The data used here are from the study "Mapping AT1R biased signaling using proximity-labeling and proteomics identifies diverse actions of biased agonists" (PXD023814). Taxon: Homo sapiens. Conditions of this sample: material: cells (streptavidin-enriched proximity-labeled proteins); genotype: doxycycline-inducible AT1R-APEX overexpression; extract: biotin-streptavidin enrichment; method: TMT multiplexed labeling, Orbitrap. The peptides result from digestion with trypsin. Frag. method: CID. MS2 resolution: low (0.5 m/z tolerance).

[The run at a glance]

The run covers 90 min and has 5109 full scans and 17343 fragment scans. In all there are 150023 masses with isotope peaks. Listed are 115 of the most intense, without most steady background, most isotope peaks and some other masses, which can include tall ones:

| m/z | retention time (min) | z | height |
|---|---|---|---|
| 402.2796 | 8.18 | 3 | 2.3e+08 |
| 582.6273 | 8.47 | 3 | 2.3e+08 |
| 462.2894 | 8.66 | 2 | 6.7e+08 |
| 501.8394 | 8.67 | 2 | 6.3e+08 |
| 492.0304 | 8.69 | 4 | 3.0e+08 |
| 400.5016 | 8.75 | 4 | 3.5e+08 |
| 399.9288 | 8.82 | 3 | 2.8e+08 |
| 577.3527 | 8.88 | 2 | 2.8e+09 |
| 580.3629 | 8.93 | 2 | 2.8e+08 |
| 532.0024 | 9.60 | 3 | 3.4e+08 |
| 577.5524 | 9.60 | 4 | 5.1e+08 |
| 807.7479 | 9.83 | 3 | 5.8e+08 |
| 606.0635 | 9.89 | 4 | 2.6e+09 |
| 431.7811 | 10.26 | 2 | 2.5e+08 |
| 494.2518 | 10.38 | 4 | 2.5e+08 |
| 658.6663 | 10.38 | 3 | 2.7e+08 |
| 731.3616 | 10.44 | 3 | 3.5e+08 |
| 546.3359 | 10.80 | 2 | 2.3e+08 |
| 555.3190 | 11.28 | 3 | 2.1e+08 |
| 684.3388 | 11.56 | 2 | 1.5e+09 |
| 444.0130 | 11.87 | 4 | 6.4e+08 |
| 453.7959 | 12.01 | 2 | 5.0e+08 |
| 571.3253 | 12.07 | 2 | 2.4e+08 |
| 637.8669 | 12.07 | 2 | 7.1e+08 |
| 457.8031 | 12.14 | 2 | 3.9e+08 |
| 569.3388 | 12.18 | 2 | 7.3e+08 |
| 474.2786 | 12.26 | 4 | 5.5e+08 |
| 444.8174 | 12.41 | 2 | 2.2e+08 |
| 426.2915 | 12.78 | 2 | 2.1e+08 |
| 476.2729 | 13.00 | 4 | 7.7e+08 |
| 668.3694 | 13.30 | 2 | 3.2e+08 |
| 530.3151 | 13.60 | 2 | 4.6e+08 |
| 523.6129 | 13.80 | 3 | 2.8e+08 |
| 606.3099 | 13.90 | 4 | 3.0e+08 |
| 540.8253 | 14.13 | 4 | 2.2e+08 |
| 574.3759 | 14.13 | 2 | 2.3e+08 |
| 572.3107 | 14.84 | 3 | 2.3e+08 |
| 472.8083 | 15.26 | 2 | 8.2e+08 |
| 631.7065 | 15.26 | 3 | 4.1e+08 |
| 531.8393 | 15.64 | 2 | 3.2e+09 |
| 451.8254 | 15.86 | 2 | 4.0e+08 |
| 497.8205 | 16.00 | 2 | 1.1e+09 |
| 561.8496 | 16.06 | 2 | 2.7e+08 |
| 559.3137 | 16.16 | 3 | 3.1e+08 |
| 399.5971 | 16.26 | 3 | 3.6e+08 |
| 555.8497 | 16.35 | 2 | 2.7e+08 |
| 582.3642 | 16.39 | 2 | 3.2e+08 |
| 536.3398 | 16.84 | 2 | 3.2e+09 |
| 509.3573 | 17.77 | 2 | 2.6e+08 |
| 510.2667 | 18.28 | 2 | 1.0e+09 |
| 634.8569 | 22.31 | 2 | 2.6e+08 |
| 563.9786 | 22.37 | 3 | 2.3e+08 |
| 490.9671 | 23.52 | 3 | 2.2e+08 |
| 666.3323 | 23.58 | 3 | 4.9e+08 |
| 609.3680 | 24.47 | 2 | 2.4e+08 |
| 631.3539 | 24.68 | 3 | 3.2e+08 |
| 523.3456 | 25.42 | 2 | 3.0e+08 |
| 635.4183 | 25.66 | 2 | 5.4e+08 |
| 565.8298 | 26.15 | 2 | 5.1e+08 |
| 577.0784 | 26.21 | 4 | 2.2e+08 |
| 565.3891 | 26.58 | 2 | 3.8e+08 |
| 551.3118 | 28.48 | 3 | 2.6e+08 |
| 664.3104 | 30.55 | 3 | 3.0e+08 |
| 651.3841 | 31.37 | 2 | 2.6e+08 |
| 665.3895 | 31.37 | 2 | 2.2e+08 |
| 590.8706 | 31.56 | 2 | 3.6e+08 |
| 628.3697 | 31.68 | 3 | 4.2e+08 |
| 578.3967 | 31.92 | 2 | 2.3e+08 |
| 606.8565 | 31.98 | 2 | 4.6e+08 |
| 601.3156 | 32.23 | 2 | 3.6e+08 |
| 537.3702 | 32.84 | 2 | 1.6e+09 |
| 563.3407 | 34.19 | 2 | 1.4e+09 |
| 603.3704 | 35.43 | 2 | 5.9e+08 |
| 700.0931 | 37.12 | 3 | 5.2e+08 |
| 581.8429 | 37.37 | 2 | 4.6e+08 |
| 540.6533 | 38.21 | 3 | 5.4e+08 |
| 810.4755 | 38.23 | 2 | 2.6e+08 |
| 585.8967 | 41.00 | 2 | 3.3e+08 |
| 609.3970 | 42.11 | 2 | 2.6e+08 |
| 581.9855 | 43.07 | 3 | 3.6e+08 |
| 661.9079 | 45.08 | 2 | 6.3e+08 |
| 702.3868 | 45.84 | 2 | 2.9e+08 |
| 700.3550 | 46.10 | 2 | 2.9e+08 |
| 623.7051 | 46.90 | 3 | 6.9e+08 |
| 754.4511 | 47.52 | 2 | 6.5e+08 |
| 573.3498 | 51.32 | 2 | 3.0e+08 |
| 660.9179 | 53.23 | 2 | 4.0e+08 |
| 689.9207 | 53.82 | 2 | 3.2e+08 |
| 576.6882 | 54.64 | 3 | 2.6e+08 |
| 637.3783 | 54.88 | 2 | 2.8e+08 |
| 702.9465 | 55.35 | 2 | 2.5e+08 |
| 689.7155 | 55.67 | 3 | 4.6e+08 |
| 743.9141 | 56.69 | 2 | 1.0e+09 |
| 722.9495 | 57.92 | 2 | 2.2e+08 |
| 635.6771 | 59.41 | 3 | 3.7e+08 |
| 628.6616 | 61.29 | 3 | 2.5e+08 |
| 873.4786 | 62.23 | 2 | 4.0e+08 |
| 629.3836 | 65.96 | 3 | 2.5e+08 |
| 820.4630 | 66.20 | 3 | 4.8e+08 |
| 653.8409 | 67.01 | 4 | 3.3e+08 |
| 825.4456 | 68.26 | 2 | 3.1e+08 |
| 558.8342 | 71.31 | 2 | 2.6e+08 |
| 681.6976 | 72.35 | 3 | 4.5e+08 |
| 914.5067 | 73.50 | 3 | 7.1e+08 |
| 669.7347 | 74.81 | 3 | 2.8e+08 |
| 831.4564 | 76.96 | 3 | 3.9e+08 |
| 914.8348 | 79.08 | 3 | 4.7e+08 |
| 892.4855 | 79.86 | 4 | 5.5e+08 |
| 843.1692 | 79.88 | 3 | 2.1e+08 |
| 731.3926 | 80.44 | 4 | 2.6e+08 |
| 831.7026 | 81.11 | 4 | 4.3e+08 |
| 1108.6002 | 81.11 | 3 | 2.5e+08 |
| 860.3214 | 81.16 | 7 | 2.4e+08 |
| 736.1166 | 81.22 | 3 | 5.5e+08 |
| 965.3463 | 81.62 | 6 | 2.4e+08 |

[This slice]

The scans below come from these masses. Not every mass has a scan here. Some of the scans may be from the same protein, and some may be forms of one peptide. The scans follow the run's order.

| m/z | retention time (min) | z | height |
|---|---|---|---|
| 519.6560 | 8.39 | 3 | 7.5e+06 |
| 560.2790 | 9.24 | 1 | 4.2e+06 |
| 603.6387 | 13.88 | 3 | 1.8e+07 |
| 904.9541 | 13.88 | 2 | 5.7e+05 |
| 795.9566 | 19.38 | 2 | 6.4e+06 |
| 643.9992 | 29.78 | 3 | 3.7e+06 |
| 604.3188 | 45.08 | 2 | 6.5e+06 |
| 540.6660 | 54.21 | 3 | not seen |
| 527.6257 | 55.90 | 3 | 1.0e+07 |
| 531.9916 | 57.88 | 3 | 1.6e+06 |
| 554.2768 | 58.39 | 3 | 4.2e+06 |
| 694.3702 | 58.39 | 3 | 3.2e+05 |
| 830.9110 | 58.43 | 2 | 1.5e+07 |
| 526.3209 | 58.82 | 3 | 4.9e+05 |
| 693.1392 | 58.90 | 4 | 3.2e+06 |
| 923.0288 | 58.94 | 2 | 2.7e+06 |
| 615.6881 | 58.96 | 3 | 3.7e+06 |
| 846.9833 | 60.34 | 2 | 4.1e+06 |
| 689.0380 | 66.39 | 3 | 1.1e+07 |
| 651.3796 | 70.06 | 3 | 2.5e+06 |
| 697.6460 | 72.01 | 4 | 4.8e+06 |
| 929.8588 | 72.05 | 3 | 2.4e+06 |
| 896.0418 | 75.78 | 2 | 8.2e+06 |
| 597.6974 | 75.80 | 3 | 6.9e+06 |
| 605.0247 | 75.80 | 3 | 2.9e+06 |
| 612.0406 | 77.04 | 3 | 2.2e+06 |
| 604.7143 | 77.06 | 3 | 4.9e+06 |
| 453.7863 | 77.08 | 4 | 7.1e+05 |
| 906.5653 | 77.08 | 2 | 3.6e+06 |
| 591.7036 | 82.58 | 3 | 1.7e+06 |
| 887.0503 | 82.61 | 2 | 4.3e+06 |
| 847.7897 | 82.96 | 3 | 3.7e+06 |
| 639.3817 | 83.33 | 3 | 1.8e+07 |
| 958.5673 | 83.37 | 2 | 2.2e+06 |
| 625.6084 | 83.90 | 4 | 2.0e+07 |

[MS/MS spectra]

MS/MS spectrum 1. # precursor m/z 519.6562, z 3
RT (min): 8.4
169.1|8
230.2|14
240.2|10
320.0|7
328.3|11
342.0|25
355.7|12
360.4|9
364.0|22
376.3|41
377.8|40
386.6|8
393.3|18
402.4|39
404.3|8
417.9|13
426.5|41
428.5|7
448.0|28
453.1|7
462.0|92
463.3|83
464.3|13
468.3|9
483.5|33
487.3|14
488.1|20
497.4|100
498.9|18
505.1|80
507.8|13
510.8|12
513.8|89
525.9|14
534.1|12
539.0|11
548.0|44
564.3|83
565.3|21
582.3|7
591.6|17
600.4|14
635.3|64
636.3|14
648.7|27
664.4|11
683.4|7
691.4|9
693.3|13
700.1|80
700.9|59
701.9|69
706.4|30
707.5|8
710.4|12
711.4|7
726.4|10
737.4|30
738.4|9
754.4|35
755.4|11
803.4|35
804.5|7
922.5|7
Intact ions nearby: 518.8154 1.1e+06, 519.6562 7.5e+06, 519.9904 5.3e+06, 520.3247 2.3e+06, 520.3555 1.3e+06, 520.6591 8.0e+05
Best candidate: [+229.1629]-RVPTAPAATSK[+229.1629]
Probability: 99%
Protein: G2/mitotic-specific cyclin-B1 (CCNB1, P14635)
Fragment assignments:
497.4,b8 2+
462.0,b7 2+
513.8,prec-H2O 3+
564.3,y3
463.3,y2
635.3,y4
548.0,b9 2+
426.5,b6 2+
376.3,y1
377.8,b5 2+
402.4,y6 2+
754.4,b5
803.4,y6
706.4,y5
393.3,y6-H2O 2+
591.6,b10 2+
636.3,y4 isotope
464.3,y2 isotope
755.4,b5 isotope
707.5,y5 isotope
804.5,y6 isotope
683.4,b4
922.5,b7

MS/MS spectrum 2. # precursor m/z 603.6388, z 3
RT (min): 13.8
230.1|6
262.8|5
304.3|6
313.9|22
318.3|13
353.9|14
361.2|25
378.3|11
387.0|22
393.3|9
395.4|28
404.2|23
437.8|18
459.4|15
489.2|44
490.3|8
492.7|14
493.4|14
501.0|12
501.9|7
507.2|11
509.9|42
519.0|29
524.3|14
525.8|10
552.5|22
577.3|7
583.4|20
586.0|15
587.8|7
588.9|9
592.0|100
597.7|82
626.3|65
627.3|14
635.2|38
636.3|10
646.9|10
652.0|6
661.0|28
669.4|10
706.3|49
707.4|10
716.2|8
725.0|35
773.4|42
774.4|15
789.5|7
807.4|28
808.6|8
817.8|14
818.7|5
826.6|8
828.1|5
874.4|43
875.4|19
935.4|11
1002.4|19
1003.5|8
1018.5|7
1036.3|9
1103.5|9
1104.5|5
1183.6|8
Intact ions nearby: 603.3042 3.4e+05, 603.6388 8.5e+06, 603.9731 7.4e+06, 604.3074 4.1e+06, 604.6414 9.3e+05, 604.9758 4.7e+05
Best candidate: [+229.1629]-YNQATQTFHQWR
Probability: 99%
Protein: Protein enabled homolog (ENAH, Q8N8S7)
Fragment assignments:
592.0,b8 2+
597.7,prec-H2O 3+
626.3,y4
706.3,b4
489.2,y3
874.4,y6
509.9,b7-H2O 2+
773.4,y5
635.2,b3
725.0,b10 2+
519.0,b7 2+
661.0,b9 2+
807.4,b5
361.2,y2
552.5,y8 2+
313.9,y4 2+
583.4,b8-H2O 2+
875.4,y6 isotope
1002.4,y7
437.8,y6 2+
459.4,b6-H2O 2+
774.4,y5 isotope
817.8,b11 2+
627.3,y4 isotope
492.7,y7-H2O 2+
935.4,b6
507.2,b2
707.4,b4 isotope
636.3,b3 isotope
1103.5,y8
393.3,b1
1036.3,b7
1003.5,y7 isotope
1183.6,b8
490.3,y3 isotope
587.8,y9 2+
1018.5,b7-H2O
789.5,b5-H2O
1104.5,y8 isotope

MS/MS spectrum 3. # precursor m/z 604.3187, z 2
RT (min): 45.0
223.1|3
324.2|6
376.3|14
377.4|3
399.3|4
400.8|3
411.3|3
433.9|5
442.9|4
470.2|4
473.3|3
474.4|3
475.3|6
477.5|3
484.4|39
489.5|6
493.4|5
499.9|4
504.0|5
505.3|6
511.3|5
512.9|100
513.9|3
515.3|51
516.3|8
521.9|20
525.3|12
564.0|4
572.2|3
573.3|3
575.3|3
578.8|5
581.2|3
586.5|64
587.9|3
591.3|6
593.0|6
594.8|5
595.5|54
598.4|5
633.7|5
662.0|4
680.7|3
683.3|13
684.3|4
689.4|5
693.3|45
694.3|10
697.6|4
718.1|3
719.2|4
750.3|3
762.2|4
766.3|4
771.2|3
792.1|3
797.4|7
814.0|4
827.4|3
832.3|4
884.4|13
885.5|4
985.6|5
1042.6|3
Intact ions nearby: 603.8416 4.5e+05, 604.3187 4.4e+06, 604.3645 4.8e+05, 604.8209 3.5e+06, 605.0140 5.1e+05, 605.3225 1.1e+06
Best candidate: [+229.1629]-WVPAGGSTGF
Probability: 99%
Protein: Protein enabled homolog (ENAH, Q8N8S7)
Fragment assignments:
595.5,prec-H2O 2+
515.3,b2
693.3,y8
884.4,b7
683.3,b4
525.3,y6
694.3,y8 isotope
516.3,b2 isotope
797.4,b6
324.2,y3
985.6,b8
885.5,b7 isotope
684.3,b4 isotope
223.1,y2
1042.6,b9

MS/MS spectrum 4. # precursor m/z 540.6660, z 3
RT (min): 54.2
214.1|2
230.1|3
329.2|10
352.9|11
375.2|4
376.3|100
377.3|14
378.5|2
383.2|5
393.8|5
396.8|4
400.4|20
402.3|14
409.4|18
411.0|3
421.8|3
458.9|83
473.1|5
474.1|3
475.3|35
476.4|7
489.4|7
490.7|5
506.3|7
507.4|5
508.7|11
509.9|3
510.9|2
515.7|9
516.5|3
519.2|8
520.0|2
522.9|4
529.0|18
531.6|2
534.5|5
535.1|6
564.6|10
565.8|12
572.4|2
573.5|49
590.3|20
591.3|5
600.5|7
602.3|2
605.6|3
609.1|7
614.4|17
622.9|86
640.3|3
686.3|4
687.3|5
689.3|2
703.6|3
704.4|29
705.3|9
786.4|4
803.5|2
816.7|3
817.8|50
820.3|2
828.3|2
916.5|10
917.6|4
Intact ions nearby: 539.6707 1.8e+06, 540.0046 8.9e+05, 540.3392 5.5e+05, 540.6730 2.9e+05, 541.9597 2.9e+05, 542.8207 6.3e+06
Best candidate: [+229.1629]-YLPSIINDVK[+229.1629]
Probability: 65%
Alternative assignments: [+229.1629]-YLPTIVNDVK[+229.1629], 25%
Fragment assignments under the best match:
376.3,y1
622.9,b9 2+
458.9,b6 2+
573.5,b8 2+
475.3,y2
704.4,y4
400.4,y5-H2O 2+
590.3,y3
409.4,y5 2+
614.4,y9 2+
377.3,y1 isotope
402.3,b5 2+
352.9,y4 2+
916.5,b6
705.3,y4 isotope
515.7,b7 2+
506.3,b2
476.4,y2 isotope
687.3,y4-NH3
591.3,y3 isotope
917.6,b6 isotope
572.4,y3-H2O
803.5,b5

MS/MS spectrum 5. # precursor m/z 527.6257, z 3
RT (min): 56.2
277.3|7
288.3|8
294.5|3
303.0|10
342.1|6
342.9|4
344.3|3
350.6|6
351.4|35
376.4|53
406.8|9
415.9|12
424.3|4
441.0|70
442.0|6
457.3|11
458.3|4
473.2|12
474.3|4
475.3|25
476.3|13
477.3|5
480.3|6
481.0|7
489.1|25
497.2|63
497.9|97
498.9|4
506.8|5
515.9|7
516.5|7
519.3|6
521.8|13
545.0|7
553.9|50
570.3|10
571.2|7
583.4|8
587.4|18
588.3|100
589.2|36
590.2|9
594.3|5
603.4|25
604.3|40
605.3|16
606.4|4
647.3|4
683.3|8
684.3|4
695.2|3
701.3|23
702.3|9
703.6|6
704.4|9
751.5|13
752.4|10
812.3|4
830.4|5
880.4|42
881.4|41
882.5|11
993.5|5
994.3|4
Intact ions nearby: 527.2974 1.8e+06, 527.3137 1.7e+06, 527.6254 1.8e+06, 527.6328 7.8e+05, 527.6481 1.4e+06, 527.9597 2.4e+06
Best candidate: [+229.1629]-DELDQFLDK[+229.1629]
Probability: 95%
Protein: Ribosome biogenesis protein BOP1 (BOP1, Q14137)
Fragment assignments:
497.9,y6 2+
376.4,y1 or y4 2+
604.3,y3
351.4,b4 2+
603.4,b8 2+
587.4,b3
605.3,y3 isotope
751.5,y4
521.8,prec-H2O 3+
473.2,y2-H2O
415.9,b5 2+
303.0,y3 2+
406.8,b5-H2O 2+
830.4,b5

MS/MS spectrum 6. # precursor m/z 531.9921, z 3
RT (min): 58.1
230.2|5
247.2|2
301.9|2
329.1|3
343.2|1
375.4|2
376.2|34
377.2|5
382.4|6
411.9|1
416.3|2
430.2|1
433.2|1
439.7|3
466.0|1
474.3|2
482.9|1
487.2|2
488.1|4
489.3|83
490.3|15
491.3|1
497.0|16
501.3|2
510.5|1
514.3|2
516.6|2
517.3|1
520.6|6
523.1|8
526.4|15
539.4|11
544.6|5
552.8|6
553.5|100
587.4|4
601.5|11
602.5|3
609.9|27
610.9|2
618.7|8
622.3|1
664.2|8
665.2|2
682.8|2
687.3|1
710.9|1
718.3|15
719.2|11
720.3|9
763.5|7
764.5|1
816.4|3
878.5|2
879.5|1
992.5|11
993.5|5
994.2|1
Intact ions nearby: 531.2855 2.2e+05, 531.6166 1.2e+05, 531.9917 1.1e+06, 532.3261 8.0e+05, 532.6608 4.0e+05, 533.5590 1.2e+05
Best candidate: [+229.1629]-SLAYVDNILK[+229.1629]
Probability: 99%
Protein: Serine/threonine-protein kinase N2 (PKN2, Q16513)
Fragment assignments:
553.5,b8 2+
489.3,y2
376.2,y1
609.9,b9 2+
497.0,b7 2+
490.3,y2 isotope
992.5,b7
664.2,b4
763.5,b5
382.4,b5 2+
993.5,b7 isotope
377.2,y1 isotope
439.7,b6 2+
665.2,b4 isotope
878.5,b6
879.5,b6 isotope
764.5,b5 isotope

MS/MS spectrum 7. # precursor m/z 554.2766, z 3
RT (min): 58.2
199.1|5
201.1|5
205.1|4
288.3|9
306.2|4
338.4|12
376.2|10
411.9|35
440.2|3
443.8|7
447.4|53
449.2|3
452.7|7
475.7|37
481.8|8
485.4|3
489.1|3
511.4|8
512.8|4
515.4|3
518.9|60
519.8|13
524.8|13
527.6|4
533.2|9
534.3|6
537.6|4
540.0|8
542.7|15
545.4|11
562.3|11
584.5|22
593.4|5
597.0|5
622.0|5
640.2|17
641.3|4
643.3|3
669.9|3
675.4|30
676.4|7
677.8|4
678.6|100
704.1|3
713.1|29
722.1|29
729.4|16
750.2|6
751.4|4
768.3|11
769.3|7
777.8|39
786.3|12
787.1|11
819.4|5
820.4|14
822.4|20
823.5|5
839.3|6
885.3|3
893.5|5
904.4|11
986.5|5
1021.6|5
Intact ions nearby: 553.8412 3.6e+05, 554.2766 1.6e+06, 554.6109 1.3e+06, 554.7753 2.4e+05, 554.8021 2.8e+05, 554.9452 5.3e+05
Best candidate: [+229.1629]-FNALFAQGNYSEA
Probability: 90%
Protein: Clathrin heavy chain 1 (CLTC, Q00610)
Fragment assignments:
678.6,b10 2+
447.4,b6 2+
411.9,b5 2+
675.4,b4
713.1,b11-H2O 2+
722.1,b11 2+
822.4,b5
640.2,y6
786.3,b12 2+
338.4,b4 2+
768.3,y7
562.3,b3
511.4,b7 2+
676.4,b4 isotope
839.3,y8
597.0,b9 2+
893.5,b6
823.5,b5 isotope
1021.6,b7
986.5,y9
201.1,y2-H2O
306.2,y3
641.3,y6 isotope

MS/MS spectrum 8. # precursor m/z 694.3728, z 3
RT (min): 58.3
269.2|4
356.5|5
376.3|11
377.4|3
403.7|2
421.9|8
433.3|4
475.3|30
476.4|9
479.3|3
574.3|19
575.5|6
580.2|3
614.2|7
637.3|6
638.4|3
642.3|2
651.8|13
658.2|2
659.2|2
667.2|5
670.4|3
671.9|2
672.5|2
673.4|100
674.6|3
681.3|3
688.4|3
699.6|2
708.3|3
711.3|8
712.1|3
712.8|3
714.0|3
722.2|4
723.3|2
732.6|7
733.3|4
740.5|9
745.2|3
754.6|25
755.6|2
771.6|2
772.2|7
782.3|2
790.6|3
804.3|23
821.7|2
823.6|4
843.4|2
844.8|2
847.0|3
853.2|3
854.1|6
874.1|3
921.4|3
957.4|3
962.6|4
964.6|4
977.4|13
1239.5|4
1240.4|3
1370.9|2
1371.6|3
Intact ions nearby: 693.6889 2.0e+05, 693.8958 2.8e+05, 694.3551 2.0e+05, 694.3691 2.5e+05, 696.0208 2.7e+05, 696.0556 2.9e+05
Best candidate: [+229.1629]-WLEM[+15.9949]YGVDMHVVK[+229.1629]
Probability: 95%
Protein: Band 4.1-like protein 5 (EPB41L5, Q9HCM4)
Fragment assignments:
475.3,y2
754.6,b10 2+
804.3,b11 2+
574.3,y3
376.3,y1
476.4,y2 isotope
575.5,y3 isotope
1239.5,b8
377.4,y1 isotope
1240.4,b8 isotope
957.4,y6
479.3,y6 2+

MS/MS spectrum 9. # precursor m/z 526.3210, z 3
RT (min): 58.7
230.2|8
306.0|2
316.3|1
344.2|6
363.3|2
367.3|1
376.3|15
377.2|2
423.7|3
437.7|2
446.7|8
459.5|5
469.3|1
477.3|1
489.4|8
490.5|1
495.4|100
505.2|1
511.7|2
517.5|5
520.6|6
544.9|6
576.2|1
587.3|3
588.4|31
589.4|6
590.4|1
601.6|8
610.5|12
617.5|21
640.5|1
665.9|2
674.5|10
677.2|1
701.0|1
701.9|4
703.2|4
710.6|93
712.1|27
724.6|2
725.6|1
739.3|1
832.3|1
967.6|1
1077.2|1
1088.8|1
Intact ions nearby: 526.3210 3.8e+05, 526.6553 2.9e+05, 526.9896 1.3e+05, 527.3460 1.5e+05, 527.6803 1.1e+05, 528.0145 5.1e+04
Best candidate: no peptide assigned

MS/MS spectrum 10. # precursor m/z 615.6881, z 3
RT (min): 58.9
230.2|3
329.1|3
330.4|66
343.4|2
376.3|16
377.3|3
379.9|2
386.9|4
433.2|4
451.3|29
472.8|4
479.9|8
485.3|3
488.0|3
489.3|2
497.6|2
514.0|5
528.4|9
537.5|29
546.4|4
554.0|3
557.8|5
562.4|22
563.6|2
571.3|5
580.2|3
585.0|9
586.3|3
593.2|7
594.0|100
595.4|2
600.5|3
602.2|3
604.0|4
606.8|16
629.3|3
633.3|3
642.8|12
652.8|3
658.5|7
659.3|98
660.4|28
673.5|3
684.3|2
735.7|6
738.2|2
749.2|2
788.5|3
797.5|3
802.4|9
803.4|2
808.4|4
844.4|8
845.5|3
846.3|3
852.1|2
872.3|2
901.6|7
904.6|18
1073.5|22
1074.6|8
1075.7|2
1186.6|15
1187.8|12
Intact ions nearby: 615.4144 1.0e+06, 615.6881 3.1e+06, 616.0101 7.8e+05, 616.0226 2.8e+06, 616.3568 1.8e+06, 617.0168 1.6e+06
Best candidate: [+229.1629]-LAATSEVGDLPWK[+229.1629]
Probability: 99%
Protein: Unconventional myosin-X (MYO10, Q9HD67)
Fragment assignments:
594.0,b10 2+
659.3,y3
330.4,y3 2+
451.3,b7 2+
537.5,b9 2+
660.4,y3 isotope
1073.5,b9
562.4,y2
376.3,y1
1186.6,b10
642.8,b11 2+
1187.8,b10 isotope
585.0,b10-H2O 2+
528.4,b9-H2O 2+
802.4,b6
1074.6,b9 isotope
479.9,b8 2+
901.6,b7
472.8,y6 2+
586.3,b4
485.3,b3
377.3,y1 isotope
673.5,b5
803.4,b6 isotope
343.4,b1

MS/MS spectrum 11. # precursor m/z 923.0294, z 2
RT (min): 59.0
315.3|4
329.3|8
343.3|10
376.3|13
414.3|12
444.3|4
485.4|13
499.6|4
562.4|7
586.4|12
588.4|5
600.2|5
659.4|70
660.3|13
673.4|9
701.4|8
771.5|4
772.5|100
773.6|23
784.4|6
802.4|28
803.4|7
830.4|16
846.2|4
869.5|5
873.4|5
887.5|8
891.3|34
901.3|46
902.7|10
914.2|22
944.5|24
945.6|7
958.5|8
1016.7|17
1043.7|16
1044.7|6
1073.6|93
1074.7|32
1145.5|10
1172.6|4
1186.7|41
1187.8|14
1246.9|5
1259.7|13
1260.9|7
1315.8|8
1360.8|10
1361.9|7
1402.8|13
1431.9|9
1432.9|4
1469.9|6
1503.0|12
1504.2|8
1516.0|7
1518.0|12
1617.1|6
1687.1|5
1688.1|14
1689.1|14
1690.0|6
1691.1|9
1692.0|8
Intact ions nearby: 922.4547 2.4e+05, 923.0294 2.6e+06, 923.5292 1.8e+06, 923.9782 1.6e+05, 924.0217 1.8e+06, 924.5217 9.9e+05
Same neutral mass as scan 10, at another charge and at about the same time. Recurring here: that scan's b4, b5, b6, b9, b10, y1, y2 and y3.
Best candidate: [+229.1629]-LAATSEVGDLPWK[+229.1629]
Probability: 99%
Protein: Unconventional myosin-X (MYO10, Q9HD67)
Fragment assignments:
772.5,y4
1073.6,b9
659.4,y3
1186.7,b10
1074.7,b9 isotope
802.4,b6
944.5,y6
773.6,y4 isotope
914.2,prec-H2O 2+
1043.7,y7
1187.8,b10 isotope
485.4,b3
1259.7,y9
660.3,y3 isotope
376.3,y1
414.3,b2
586.4,b4
1503.0,y12
1360.8,y10
343.3,b1
1431.9,y11
673.4,b5
1504.2,y12 isotope
887.5,y5
958.5,b8
803.4,b6 isotope
562.4,y2
945.6,y6 isotope
1361.9,y10 isotope
1044.7,y7 isotope
784.4,b6-H2O
1469.9,b12
869.5,y5-H2O
315.3,a1
1172.6,y8
1432.9,y11 isotope

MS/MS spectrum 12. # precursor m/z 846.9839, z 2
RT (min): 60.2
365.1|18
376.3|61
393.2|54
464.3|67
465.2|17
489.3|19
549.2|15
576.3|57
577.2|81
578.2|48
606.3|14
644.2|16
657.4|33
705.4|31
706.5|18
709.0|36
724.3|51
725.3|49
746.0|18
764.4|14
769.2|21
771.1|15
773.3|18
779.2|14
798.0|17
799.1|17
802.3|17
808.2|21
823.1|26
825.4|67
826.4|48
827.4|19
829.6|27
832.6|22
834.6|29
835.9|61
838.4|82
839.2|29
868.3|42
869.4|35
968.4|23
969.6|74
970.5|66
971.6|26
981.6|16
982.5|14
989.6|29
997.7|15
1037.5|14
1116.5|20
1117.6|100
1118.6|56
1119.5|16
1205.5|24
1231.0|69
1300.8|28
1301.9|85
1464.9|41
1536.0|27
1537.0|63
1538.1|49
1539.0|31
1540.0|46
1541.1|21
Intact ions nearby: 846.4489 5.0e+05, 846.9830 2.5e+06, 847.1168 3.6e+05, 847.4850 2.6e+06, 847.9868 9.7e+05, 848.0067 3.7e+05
Best candidate: [+229.1629]-YALFTYESLK[+229.1629]
Probability: 99%
Protein: Unconventional myosin-X (MYO10, Q9HD67)
Fragment assignments:
1117.6,b7
577.2,b3
969.6,y6
464.3,b2
825.4,b5
376.3,y1
576.3,y3
1118.6,b7 isotope
393.2,b1
724.3,b4
868.3,y5
705.4,y4
1300.8,y9
1116.5,y7
489.3,y2
365.1,a1
465.2,b2 isotope
549.2,a3

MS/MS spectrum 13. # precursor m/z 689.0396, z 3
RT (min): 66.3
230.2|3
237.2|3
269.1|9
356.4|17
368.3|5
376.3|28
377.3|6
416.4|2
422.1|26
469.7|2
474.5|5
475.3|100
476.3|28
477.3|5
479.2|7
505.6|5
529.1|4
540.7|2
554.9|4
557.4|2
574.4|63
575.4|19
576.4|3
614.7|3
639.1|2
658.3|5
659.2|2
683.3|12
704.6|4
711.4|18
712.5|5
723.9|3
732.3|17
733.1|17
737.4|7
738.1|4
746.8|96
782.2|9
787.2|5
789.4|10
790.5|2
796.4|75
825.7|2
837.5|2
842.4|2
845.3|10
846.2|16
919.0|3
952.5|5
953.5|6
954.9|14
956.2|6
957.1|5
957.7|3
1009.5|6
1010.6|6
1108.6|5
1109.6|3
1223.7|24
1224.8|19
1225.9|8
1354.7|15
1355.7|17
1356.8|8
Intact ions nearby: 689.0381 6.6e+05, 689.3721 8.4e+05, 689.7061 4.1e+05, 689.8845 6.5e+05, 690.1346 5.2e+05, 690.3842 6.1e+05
Compared with scan 8, this peptide measures about 16.00 Da lighter. The peaks in common include that scan's y1, y2, y3, y6 and y6 2+. Moved by the same mass, divided by the ion's charge: scan 8's b8 to 1223.7, b10 2+ to 746.8, b11 2+ to 796.4.
Best candidate: [+229.1629]-WLEMYGVDMHVVK[+229.1629]
Probability: 99%
Protein: Band 4.1-like protein 5 (EPB41L5, Q9HCM4)
Fragment assignments:
475.3,y2
746.8,b10 2+
796.4,b11 2+
574.4,y3
476.3,y2 isotope
376.3,y1
422.1,y5 2+
1223.7,b8
575.4,y3 isotope
1224.8,b8 isotope
711.4,y4
356.4,y4 2+
1354.7,b9
683.3,prec-H2O 3+
845.3,b12 2+
789.4,b4
737.4,b10-H2O 2+
479.2,y6 2+
1009.5,b6
377.3,y1 isotope
1108.6,b7
952.5,b5
658.3,b3
712.5,y4 isotope
704.6,y10 2+
554.9,b7 2+
1109.6,b7 isotope
957.7,y6
639.1,y9 2+
659.2,b3 isotope
790.5,b4 isotope

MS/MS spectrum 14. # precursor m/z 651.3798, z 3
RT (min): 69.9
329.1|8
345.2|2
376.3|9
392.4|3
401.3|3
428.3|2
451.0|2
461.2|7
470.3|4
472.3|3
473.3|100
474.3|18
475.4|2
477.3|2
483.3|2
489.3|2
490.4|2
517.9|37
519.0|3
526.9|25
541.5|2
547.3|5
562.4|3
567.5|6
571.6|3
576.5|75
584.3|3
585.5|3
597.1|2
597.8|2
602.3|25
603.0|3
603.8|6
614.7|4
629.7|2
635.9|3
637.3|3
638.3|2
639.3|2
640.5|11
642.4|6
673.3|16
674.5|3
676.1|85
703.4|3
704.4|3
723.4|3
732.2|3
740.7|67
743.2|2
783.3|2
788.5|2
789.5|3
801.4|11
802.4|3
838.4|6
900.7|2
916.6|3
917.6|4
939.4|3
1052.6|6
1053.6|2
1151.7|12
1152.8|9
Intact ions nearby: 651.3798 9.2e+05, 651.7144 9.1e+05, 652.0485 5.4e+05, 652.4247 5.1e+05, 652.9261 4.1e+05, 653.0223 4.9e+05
Best candidate: [+229.1629]-DPPWITLVQAEPK[+229.1629]
Probability: 99%
Protein: MICAL-like protein 1 (MICALL1, Q8N3F8)
Fragment assignments:
473.3,y2
676.1,b10 2+
576.5,b8 2+
740.7,b11 2+
517.9,b7-H2O 2+
526.9,b7 2+
602.3,y3
474.3,y2 isotope
673.3,y4
1151.7,b8
801.4,y5
640.5,b9 2+
376.3,y1
1152.8,b8 isotope
1052.6,b7
838.4,b5
674.5,y4 isotope
939.4,b6
802.4,y5 isotope
584.3,y3-H2O
1053.6,b7 isotope
345.2,b1

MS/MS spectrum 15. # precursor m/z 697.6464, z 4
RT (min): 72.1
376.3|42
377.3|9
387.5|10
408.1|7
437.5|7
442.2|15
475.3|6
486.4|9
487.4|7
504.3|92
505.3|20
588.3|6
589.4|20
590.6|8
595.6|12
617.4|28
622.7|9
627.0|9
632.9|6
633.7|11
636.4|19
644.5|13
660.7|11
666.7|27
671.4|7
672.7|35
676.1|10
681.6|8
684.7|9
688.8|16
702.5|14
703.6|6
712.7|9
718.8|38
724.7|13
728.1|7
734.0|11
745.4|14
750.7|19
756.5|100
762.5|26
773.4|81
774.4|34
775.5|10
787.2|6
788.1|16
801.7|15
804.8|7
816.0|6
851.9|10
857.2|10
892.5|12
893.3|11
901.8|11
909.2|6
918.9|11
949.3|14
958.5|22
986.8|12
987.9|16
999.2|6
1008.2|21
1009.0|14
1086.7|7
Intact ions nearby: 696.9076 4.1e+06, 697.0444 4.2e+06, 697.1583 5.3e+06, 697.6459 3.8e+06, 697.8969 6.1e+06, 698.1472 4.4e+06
Best candidate: [+229.1629]-IVFIAPTDQGTQTEALQQLQK[+229.1629]
Probability: 99%
Protein: 55 kDa erythrocyte membrane protein (MPP1, Q00013)
Fragment assignments:
504.3,y2
773.4,b5
376.3,y1
774.4,b5 isotope
617.4,y3
1008.2,y16 2+
505.3,y2 isotope
589.4,b3
636.4,b10 2+
801.7,b13 2+
702.5,b4
745.4,y4
644.5,y9 2+
892.5,b15-H2O 2+
486.4,y2-H2O or b7 2+
377.3,y1 isotope
590.6,b3 isotope
1086.7,b8
437.5,y5 2+
909.2,y14 2+
703.6,b4 isotope

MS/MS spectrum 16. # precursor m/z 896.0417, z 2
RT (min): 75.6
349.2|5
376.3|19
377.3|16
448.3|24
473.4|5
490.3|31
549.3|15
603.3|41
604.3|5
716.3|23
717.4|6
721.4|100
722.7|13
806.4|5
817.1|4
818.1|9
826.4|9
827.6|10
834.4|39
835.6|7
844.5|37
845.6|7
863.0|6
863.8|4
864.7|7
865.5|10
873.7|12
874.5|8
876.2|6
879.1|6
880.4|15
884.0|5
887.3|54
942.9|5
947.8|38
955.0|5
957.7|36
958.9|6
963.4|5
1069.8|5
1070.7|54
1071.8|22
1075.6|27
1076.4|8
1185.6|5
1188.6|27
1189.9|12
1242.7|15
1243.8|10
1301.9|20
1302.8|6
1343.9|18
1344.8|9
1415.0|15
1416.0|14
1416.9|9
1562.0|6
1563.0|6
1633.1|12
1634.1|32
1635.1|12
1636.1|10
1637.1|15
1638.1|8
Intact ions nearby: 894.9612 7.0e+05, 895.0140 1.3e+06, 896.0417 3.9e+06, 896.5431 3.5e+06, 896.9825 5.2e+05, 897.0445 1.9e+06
Best candidate: [+229.1629]-FATGDIIQIINK[+229.1629]
Probability: 99%
Protein: 55 kDa erythrocyte membrane protein (MPP1, Q00013)
Fragment assignments:
721.4,b5
887.3,prec-H2O 2+
1070.7,y7
603.3,y3
834.4,b6
844.5,y5
957.7,y6
490.3,y2
1188.6,b9
1075.6,b8
448.3,b2
716.3,y4
1071.8,y7 isotope
1301.9,b10
376.3,y1
1343.9,y10
377.3,b1
1242.7,y9
1415.0,y11
549.3,b3
1416.0,y11 isotope
1243.8,y9 isotope
827.6,y5-NH3
1344.8,y10 isotope
1076.4,b8 isotope
835.6,b6 isotope
845.6,y5 isotope
1302.8,b10 isotope
958.9,y6 isotope
717.4,y4 isotope
604.3,y3 isotope
806.4,a6
473.4,y2-NH3
349.2,a1
1185.6,y8

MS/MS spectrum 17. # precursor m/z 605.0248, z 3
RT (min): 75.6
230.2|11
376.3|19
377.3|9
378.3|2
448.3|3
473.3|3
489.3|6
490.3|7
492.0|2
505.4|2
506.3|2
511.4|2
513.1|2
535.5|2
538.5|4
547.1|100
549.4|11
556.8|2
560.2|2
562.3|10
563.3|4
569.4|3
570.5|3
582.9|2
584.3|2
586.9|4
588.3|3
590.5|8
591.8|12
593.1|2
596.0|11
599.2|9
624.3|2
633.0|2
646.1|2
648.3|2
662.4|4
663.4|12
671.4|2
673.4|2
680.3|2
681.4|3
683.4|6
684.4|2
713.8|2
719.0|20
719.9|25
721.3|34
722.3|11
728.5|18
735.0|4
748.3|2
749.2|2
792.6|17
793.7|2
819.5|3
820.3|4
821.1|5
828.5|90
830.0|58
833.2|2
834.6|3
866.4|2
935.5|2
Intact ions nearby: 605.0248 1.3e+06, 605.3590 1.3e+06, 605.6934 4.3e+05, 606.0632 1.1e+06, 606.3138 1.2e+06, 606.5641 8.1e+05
Best candidate: no reliable match

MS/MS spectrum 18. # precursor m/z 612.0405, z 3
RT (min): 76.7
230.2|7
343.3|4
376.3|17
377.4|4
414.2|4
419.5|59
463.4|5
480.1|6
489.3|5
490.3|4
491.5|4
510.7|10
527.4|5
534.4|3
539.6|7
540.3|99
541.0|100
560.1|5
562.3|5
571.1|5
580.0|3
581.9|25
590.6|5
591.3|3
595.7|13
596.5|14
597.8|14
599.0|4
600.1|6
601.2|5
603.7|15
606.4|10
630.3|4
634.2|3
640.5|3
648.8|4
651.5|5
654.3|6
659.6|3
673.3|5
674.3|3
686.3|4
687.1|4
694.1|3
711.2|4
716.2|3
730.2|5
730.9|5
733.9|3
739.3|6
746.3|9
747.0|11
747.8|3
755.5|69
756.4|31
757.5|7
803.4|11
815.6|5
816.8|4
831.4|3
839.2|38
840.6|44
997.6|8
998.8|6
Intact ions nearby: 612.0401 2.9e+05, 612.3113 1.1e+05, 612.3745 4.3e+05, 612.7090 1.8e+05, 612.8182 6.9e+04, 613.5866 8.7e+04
Best candidate: [+229.1629]-IAILDIEPQTLK[+229.1629] with a sodium ion in place of a proton (+21.982 Da) (unlocalised)
Probability: 90%
Protein: 55 kDa erythrocyte membrane protein (MPP1, Q00013)
Fragment assignments:
540.3,y7 2+
755.5,b5
756.4,b5 isotope
376.3,y1
597.8,y8 2+
510.7,b7 2+
606.4,prec-H2O 3+
746.3,y11 2+
654.3,y9 2+
815.6,y5
489.3,y2
527.4,b3
343.3,b1
414.2,b2
377.4,y1 isotope
640.5,b4

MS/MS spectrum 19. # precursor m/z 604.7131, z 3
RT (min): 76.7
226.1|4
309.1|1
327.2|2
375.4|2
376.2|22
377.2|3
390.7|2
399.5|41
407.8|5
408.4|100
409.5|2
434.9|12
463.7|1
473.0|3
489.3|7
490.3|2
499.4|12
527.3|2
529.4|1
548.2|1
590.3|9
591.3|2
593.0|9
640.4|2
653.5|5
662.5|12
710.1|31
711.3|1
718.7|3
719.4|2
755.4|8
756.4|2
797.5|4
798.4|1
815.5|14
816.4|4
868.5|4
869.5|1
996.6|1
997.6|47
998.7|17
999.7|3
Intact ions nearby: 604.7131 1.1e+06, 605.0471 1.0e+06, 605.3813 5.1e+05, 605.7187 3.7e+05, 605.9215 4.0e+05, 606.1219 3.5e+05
Relative to scan 18, the neutral mass is about 21.98 Da lighter. Shared peaks include that scan's b3, b4, b5, y1, y2 and y5.
Best candidate: [+229.1629]-IAILDIEPQTLK[+229.1629]
Probability: 99%
Protein: 55 kDa erythrocyte membrane protein (MPP1, Q00013)
Fragment assignments:
408.4,y5 2+
997.6,b7
710.1,b11-H2O 2+
376.2,y1
998.7,b7 isotope
815.5,y5
499.4,b7 2+ or a3
662.5,b10 2+
434.9,b6 2+
590.3,y3
755.4,b5
489.3,y2
653.5,b10-H2O 2+
816.4,y5 isotope
868.5,b6
797.5,y5-H2O
473.0,y6 2+
377.2,y1 isotope
756.4,b5 isotope
640.4,b4
591.3,y3 isotope
527.3,b3
798.4,y5-H2O isotope
869.5,b6 isotope

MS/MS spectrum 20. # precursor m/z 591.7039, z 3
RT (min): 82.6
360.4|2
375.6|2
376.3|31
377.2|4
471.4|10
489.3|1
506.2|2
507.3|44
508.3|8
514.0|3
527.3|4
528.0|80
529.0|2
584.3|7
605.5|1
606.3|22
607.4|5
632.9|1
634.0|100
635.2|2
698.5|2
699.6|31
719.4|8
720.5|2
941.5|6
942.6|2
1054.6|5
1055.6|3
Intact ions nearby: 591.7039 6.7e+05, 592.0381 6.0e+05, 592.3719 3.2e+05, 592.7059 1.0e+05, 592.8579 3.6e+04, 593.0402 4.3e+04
Best candidate: [+229.1629]-ELIINEILVMK[+229.1629]
Probability: 99%
Protein: Serine/threonine-protein kinase PAK 2 (PAK2, Q13177)
Fragment assignments:
634.0,b9 2+
528.0,b7 2+
507.3,y2
699.6,b10 2+
376.3,y1
606.3,y3
471.4,b6 2+
508.3,y2 isotope
719.4,y4
584.3,b8 2+
941.5,b6
1054.6,b7
607.4,y3 isotope
377.2,y1 isotope
1055.6,b7 isotope
720.5,y4 isotope
698.5,b4
942.6,b6 isotope

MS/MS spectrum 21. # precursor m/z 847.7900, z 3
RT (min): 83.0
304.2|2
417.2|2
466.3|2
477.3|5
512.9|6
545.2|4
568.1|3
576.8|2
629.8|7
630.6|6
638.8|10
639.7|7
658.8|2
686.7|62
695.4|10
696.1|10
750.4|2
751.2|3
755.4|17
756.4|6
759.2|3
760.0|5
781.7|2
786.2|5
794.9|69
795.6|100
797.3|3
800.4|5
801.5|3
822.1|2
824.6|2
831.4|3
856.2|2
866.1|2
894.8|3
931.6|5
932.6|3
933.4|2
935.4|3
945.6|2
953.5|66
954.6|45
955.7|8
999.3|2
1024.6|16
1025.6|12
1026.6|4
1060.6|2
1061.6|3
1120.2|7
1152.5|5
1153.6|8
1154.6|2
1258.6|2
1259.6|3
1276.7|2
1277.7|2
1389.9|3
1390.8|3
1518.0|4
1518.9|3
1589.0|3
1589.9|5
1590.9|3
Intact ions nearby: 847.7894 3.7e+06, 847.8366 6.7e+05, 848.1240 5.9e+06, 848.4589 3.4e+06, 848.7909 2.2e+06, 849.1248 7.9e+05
Best candidate: [+229.1629]-GLTWLMEDTLQAPTPLQIER
Probability: 99%
Protein: 1-phosphatidylinositol 4,5-bisphosphate phosphodiesterase gamma-1 (PLCG1, P19174)
Fragment assignments:
794.9,b12 2+
953.5,y8
686.7,b10-H2O 2+
954.6,y8 isotope
755.4,y6
1024.6,y9
1025.6,y9 isotope
695.4,b10 2+
638.8,b9 2+
512.9,y9 2+
756.4,y6 isotope
800.4,b5
931.6,b6
1152.5,y10
477.3,y8 2+
545.2,y4
801.5,b5 isotope
932.6,b6 isotope
935.4,y8-H2O
576.8,y10 2+
750.4,b11-H2O 2+
1276.7,b9
1277.7,b9 isotope
1060.6,b7
417.2,y3

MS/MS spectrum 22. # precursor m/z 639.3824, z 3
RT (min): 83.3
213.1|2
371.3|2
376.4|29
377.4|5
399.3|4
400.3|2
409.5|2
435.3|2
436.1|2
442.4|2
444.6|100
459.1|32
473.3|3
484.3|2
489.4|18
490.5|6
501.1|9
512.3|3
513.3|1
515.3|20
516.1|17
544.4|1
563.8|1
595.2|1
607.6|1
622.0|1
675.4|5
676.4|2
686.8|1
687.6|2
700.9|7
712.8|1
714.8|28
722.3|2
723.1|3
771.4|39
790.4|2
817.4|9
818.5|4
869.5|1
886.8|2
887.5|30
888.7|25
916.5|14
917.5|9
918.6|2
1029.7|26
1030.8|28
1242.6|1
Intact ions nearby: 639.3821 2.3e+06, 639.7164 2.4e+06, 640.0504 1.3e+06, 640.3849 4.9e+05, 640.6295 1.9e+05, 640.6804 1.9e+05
Best candidate: [+229.1629]-VIPYDVLPDWLK[+229.1629]
Probability: 99%
Protein: Adiponectin receptor protein 1 (ADIPOR1, Q96A54)
Fragment assignments:
444.6,y5 2+
771.4,b11 2+
459.1,b6 2+
887.5,y5
376.4,y1
714.8,b10 2+
1029.7,b7
515.3,b7 2+
489.4,y2
916.5,b6
817.4,b5
917.5,b6 isotope
501.1,y6 2+
490.5,y2 isotope
675.4,y3
377.4,y1 isotope
818.5,b5 isotope
790.4,y4
676.4,y3 isotope

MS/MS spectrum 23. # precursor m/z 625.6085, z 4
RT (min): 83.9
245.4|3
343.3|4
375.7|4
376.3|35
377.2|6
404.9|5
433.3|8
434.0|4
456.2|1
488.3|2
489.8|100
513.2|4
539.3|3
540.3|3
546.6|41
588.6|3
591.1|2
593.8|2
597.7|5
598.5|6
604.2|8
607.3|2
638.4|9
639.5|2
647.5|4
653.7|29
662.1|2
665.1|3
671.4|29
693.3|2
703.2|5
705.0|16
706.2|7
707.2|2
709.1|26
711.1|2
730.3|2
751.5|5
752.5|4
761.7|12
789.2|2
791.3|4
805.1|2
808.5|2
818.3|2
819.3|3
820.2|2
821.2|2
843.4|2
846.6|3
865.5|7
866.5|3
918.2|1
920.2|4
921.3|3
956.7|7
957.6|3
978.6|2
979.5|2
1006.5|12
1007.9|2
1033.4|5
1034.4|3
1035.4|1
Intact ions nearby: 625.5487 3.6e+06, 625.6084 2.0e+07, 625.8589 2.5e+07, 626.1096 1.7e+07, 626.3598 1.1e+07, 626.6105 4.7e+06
Best candidate: [+229.1629]-LPVVIGGLLDVDC[+57.0215]SEDVIK[+229.1629]
Probability: 99%
Protein: Clathrin heavy chain 1 (CLTC, Q00610)
Fragment assignments:
489.8,b8 2+
546.6,b9 2+
376.3,y1
653.7,b11 2+
705.0,y10 2+
1006.5,b17 2+
761.7,y11 2+
638.4,b4
604.2,b10 2+
865.5,b7
377.2,y1 isotope
751.5,b5
647.5,y9 2+
343.3,b1
846.6,y13 2+
866.5,b7 isotope
539.3,b3
639.5,b4 isotope

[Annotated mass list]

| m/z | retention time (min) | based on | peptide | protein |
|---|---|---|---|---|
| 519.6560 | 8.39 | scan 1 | [+229.1629]-RVPTAPAATSK[+229.1629] | CCNB1 |
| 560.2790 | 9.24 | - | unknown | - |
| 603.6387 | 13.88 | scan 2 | [+229.1629]-YNQATQTFHQWR | ENAH |
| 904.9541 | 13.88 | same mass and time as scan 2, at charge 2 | [+229.1629]-YNQATQTFHQWR | ENAH |
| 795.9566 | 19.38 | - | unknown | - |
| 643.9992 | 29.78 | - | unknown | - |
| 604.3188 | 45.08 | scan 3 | [+229.1629]-WVPAGGSTGF | ENAH |
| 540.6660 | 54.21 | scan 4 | [+229.1629]-YLPSIINDVK[+229.1629] (uncertain) | - |
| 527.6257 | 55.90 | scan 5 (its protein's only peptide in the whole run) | [+229.1629]-DELDQFLDK[+229.1629] | BOP1 (rests on one peptide) |
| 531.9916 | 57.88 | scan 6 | [+229.1629]-SLAYVDNILK[+229.1629] | PKN2 |
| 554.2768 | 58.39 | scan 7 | [+229.1629]-FNALFAQGNYSEA | CLTC |
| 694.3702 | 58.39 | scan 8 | [+229.1629]-WLEM[+15.9949]YGVDMHVVK[+229.1629] | EPB41L5 |
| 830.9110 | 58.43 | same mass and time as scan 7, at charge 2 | [+229.1629]-FNALFAQGNYSEA | CLTC |
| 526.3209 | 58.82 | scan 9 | unknown | - |
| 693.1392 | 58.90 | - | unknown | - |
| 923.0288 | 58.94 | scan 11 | [+229.1629]-LAATSEVGDLPWK[+229.1629] | MYO10 |
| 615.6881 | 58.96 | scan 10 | [+229.1629]-LAATSEVGDLPWK[+229.1629] | MYO10 |
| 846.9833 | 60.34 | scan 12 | [+229.1629]-YALFTYESLK[+229.1629] | MYO10 |
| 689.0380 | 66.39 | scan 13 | [+229.1629]-WLEMYGVDMHVVK[+229.1629] | EPB41L5 |
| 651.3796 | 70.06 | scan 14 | [+229.1629]-DPPWITLVQAEPK[+229.1629] | MICALL1 |
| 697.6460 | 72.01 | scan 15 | [+229.1629]-IVFIAPTDQGTQTEALQQLQK[+229.1629] | MPP1 |
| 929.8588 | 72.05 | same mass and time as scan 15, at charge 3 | [+229.1629]-IVFIAPTDQGTQTEALQQLQK[+229.1629] | MPP1 |
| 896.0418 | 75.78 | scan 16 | [+229.1629]-FATGDIIQIINK[+229.1629] | MPP1 |
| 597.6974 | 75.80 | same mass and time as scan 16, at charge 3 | [+229.1629]-FATGDIIQIINK[+229.1629] | MPP1 |
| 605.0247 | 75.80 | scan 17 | unknown | - |
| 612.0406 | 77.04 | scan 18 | [+229.1629]-IAILDIEPQTLK[+229.1629], carrying a sodium ion in place of a proton (+21.982 Da) at an undetermined site | MPP1 |
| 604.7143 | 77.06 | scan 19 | [+229.1629]-IAILDIEPQTLK[+229.1629] | MPP1 |
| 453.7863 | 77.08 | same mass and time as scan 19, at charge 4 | [+229.1629]-IAILDIEPQTLK[+229.1629] | MPP1 |
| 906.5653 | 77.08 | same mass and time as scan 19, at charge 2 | [+229.1629]-IAILDIEPQTLK[+229.1629] | MPP1 |
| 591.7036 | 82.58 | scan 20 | [+229.1629]-ELIINEILVMK[+229.1629] | PAK2 |
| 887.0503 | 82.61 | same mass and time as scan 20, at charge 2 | [+229.1629]-ELIINEILVMK[+229.1629] | PAK2 |
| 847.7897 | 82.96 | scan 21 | [+229.1629]-GLTWLMEDTLQAPTPLQIER | PLCG1 |
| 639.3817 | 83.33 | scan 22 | [+229.1629]-VIPYDVLPDWLK[+229.1629] | ADIPOR1 |
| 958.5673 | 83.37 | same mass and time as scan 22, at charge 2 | [+229.1629]-VIPYDVLPDWLK[+229.1629] | ADIPOR1 |
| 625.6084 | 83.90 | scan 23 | [+229.1629]-LPVVIGGLLDVDC[+57.0215]SEDVIK[+229.1629] | CLTC |

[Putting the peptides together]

- Scans 2 and 3: 2 peptides of Protein enabled homolog (ENAH, Q8N8S7). These scans cover residues 23-32 and 70-81 of its 591 residues.
- Scans 7 and 23: 2 peptides of Clathrin heavy chain 1 (CLTC, Q00610). These scans cover residues 368-380 and 812-830 of its 1675 residues.
- Scans 10, 11 and 12: 2 peptides of Unconventional myosin-X (MYO10, Q9HD67). These scans cover residues 1668-1677 and 1771-1783 of its 2058 residues.
- Scans 15, 16, 18 and 19: 3 peptides of 55 kDa erythrocyte membrane protein (MPP1, Q00013). These scans cover residues 186-197, 375-386 and 397-417 of its 466 residues.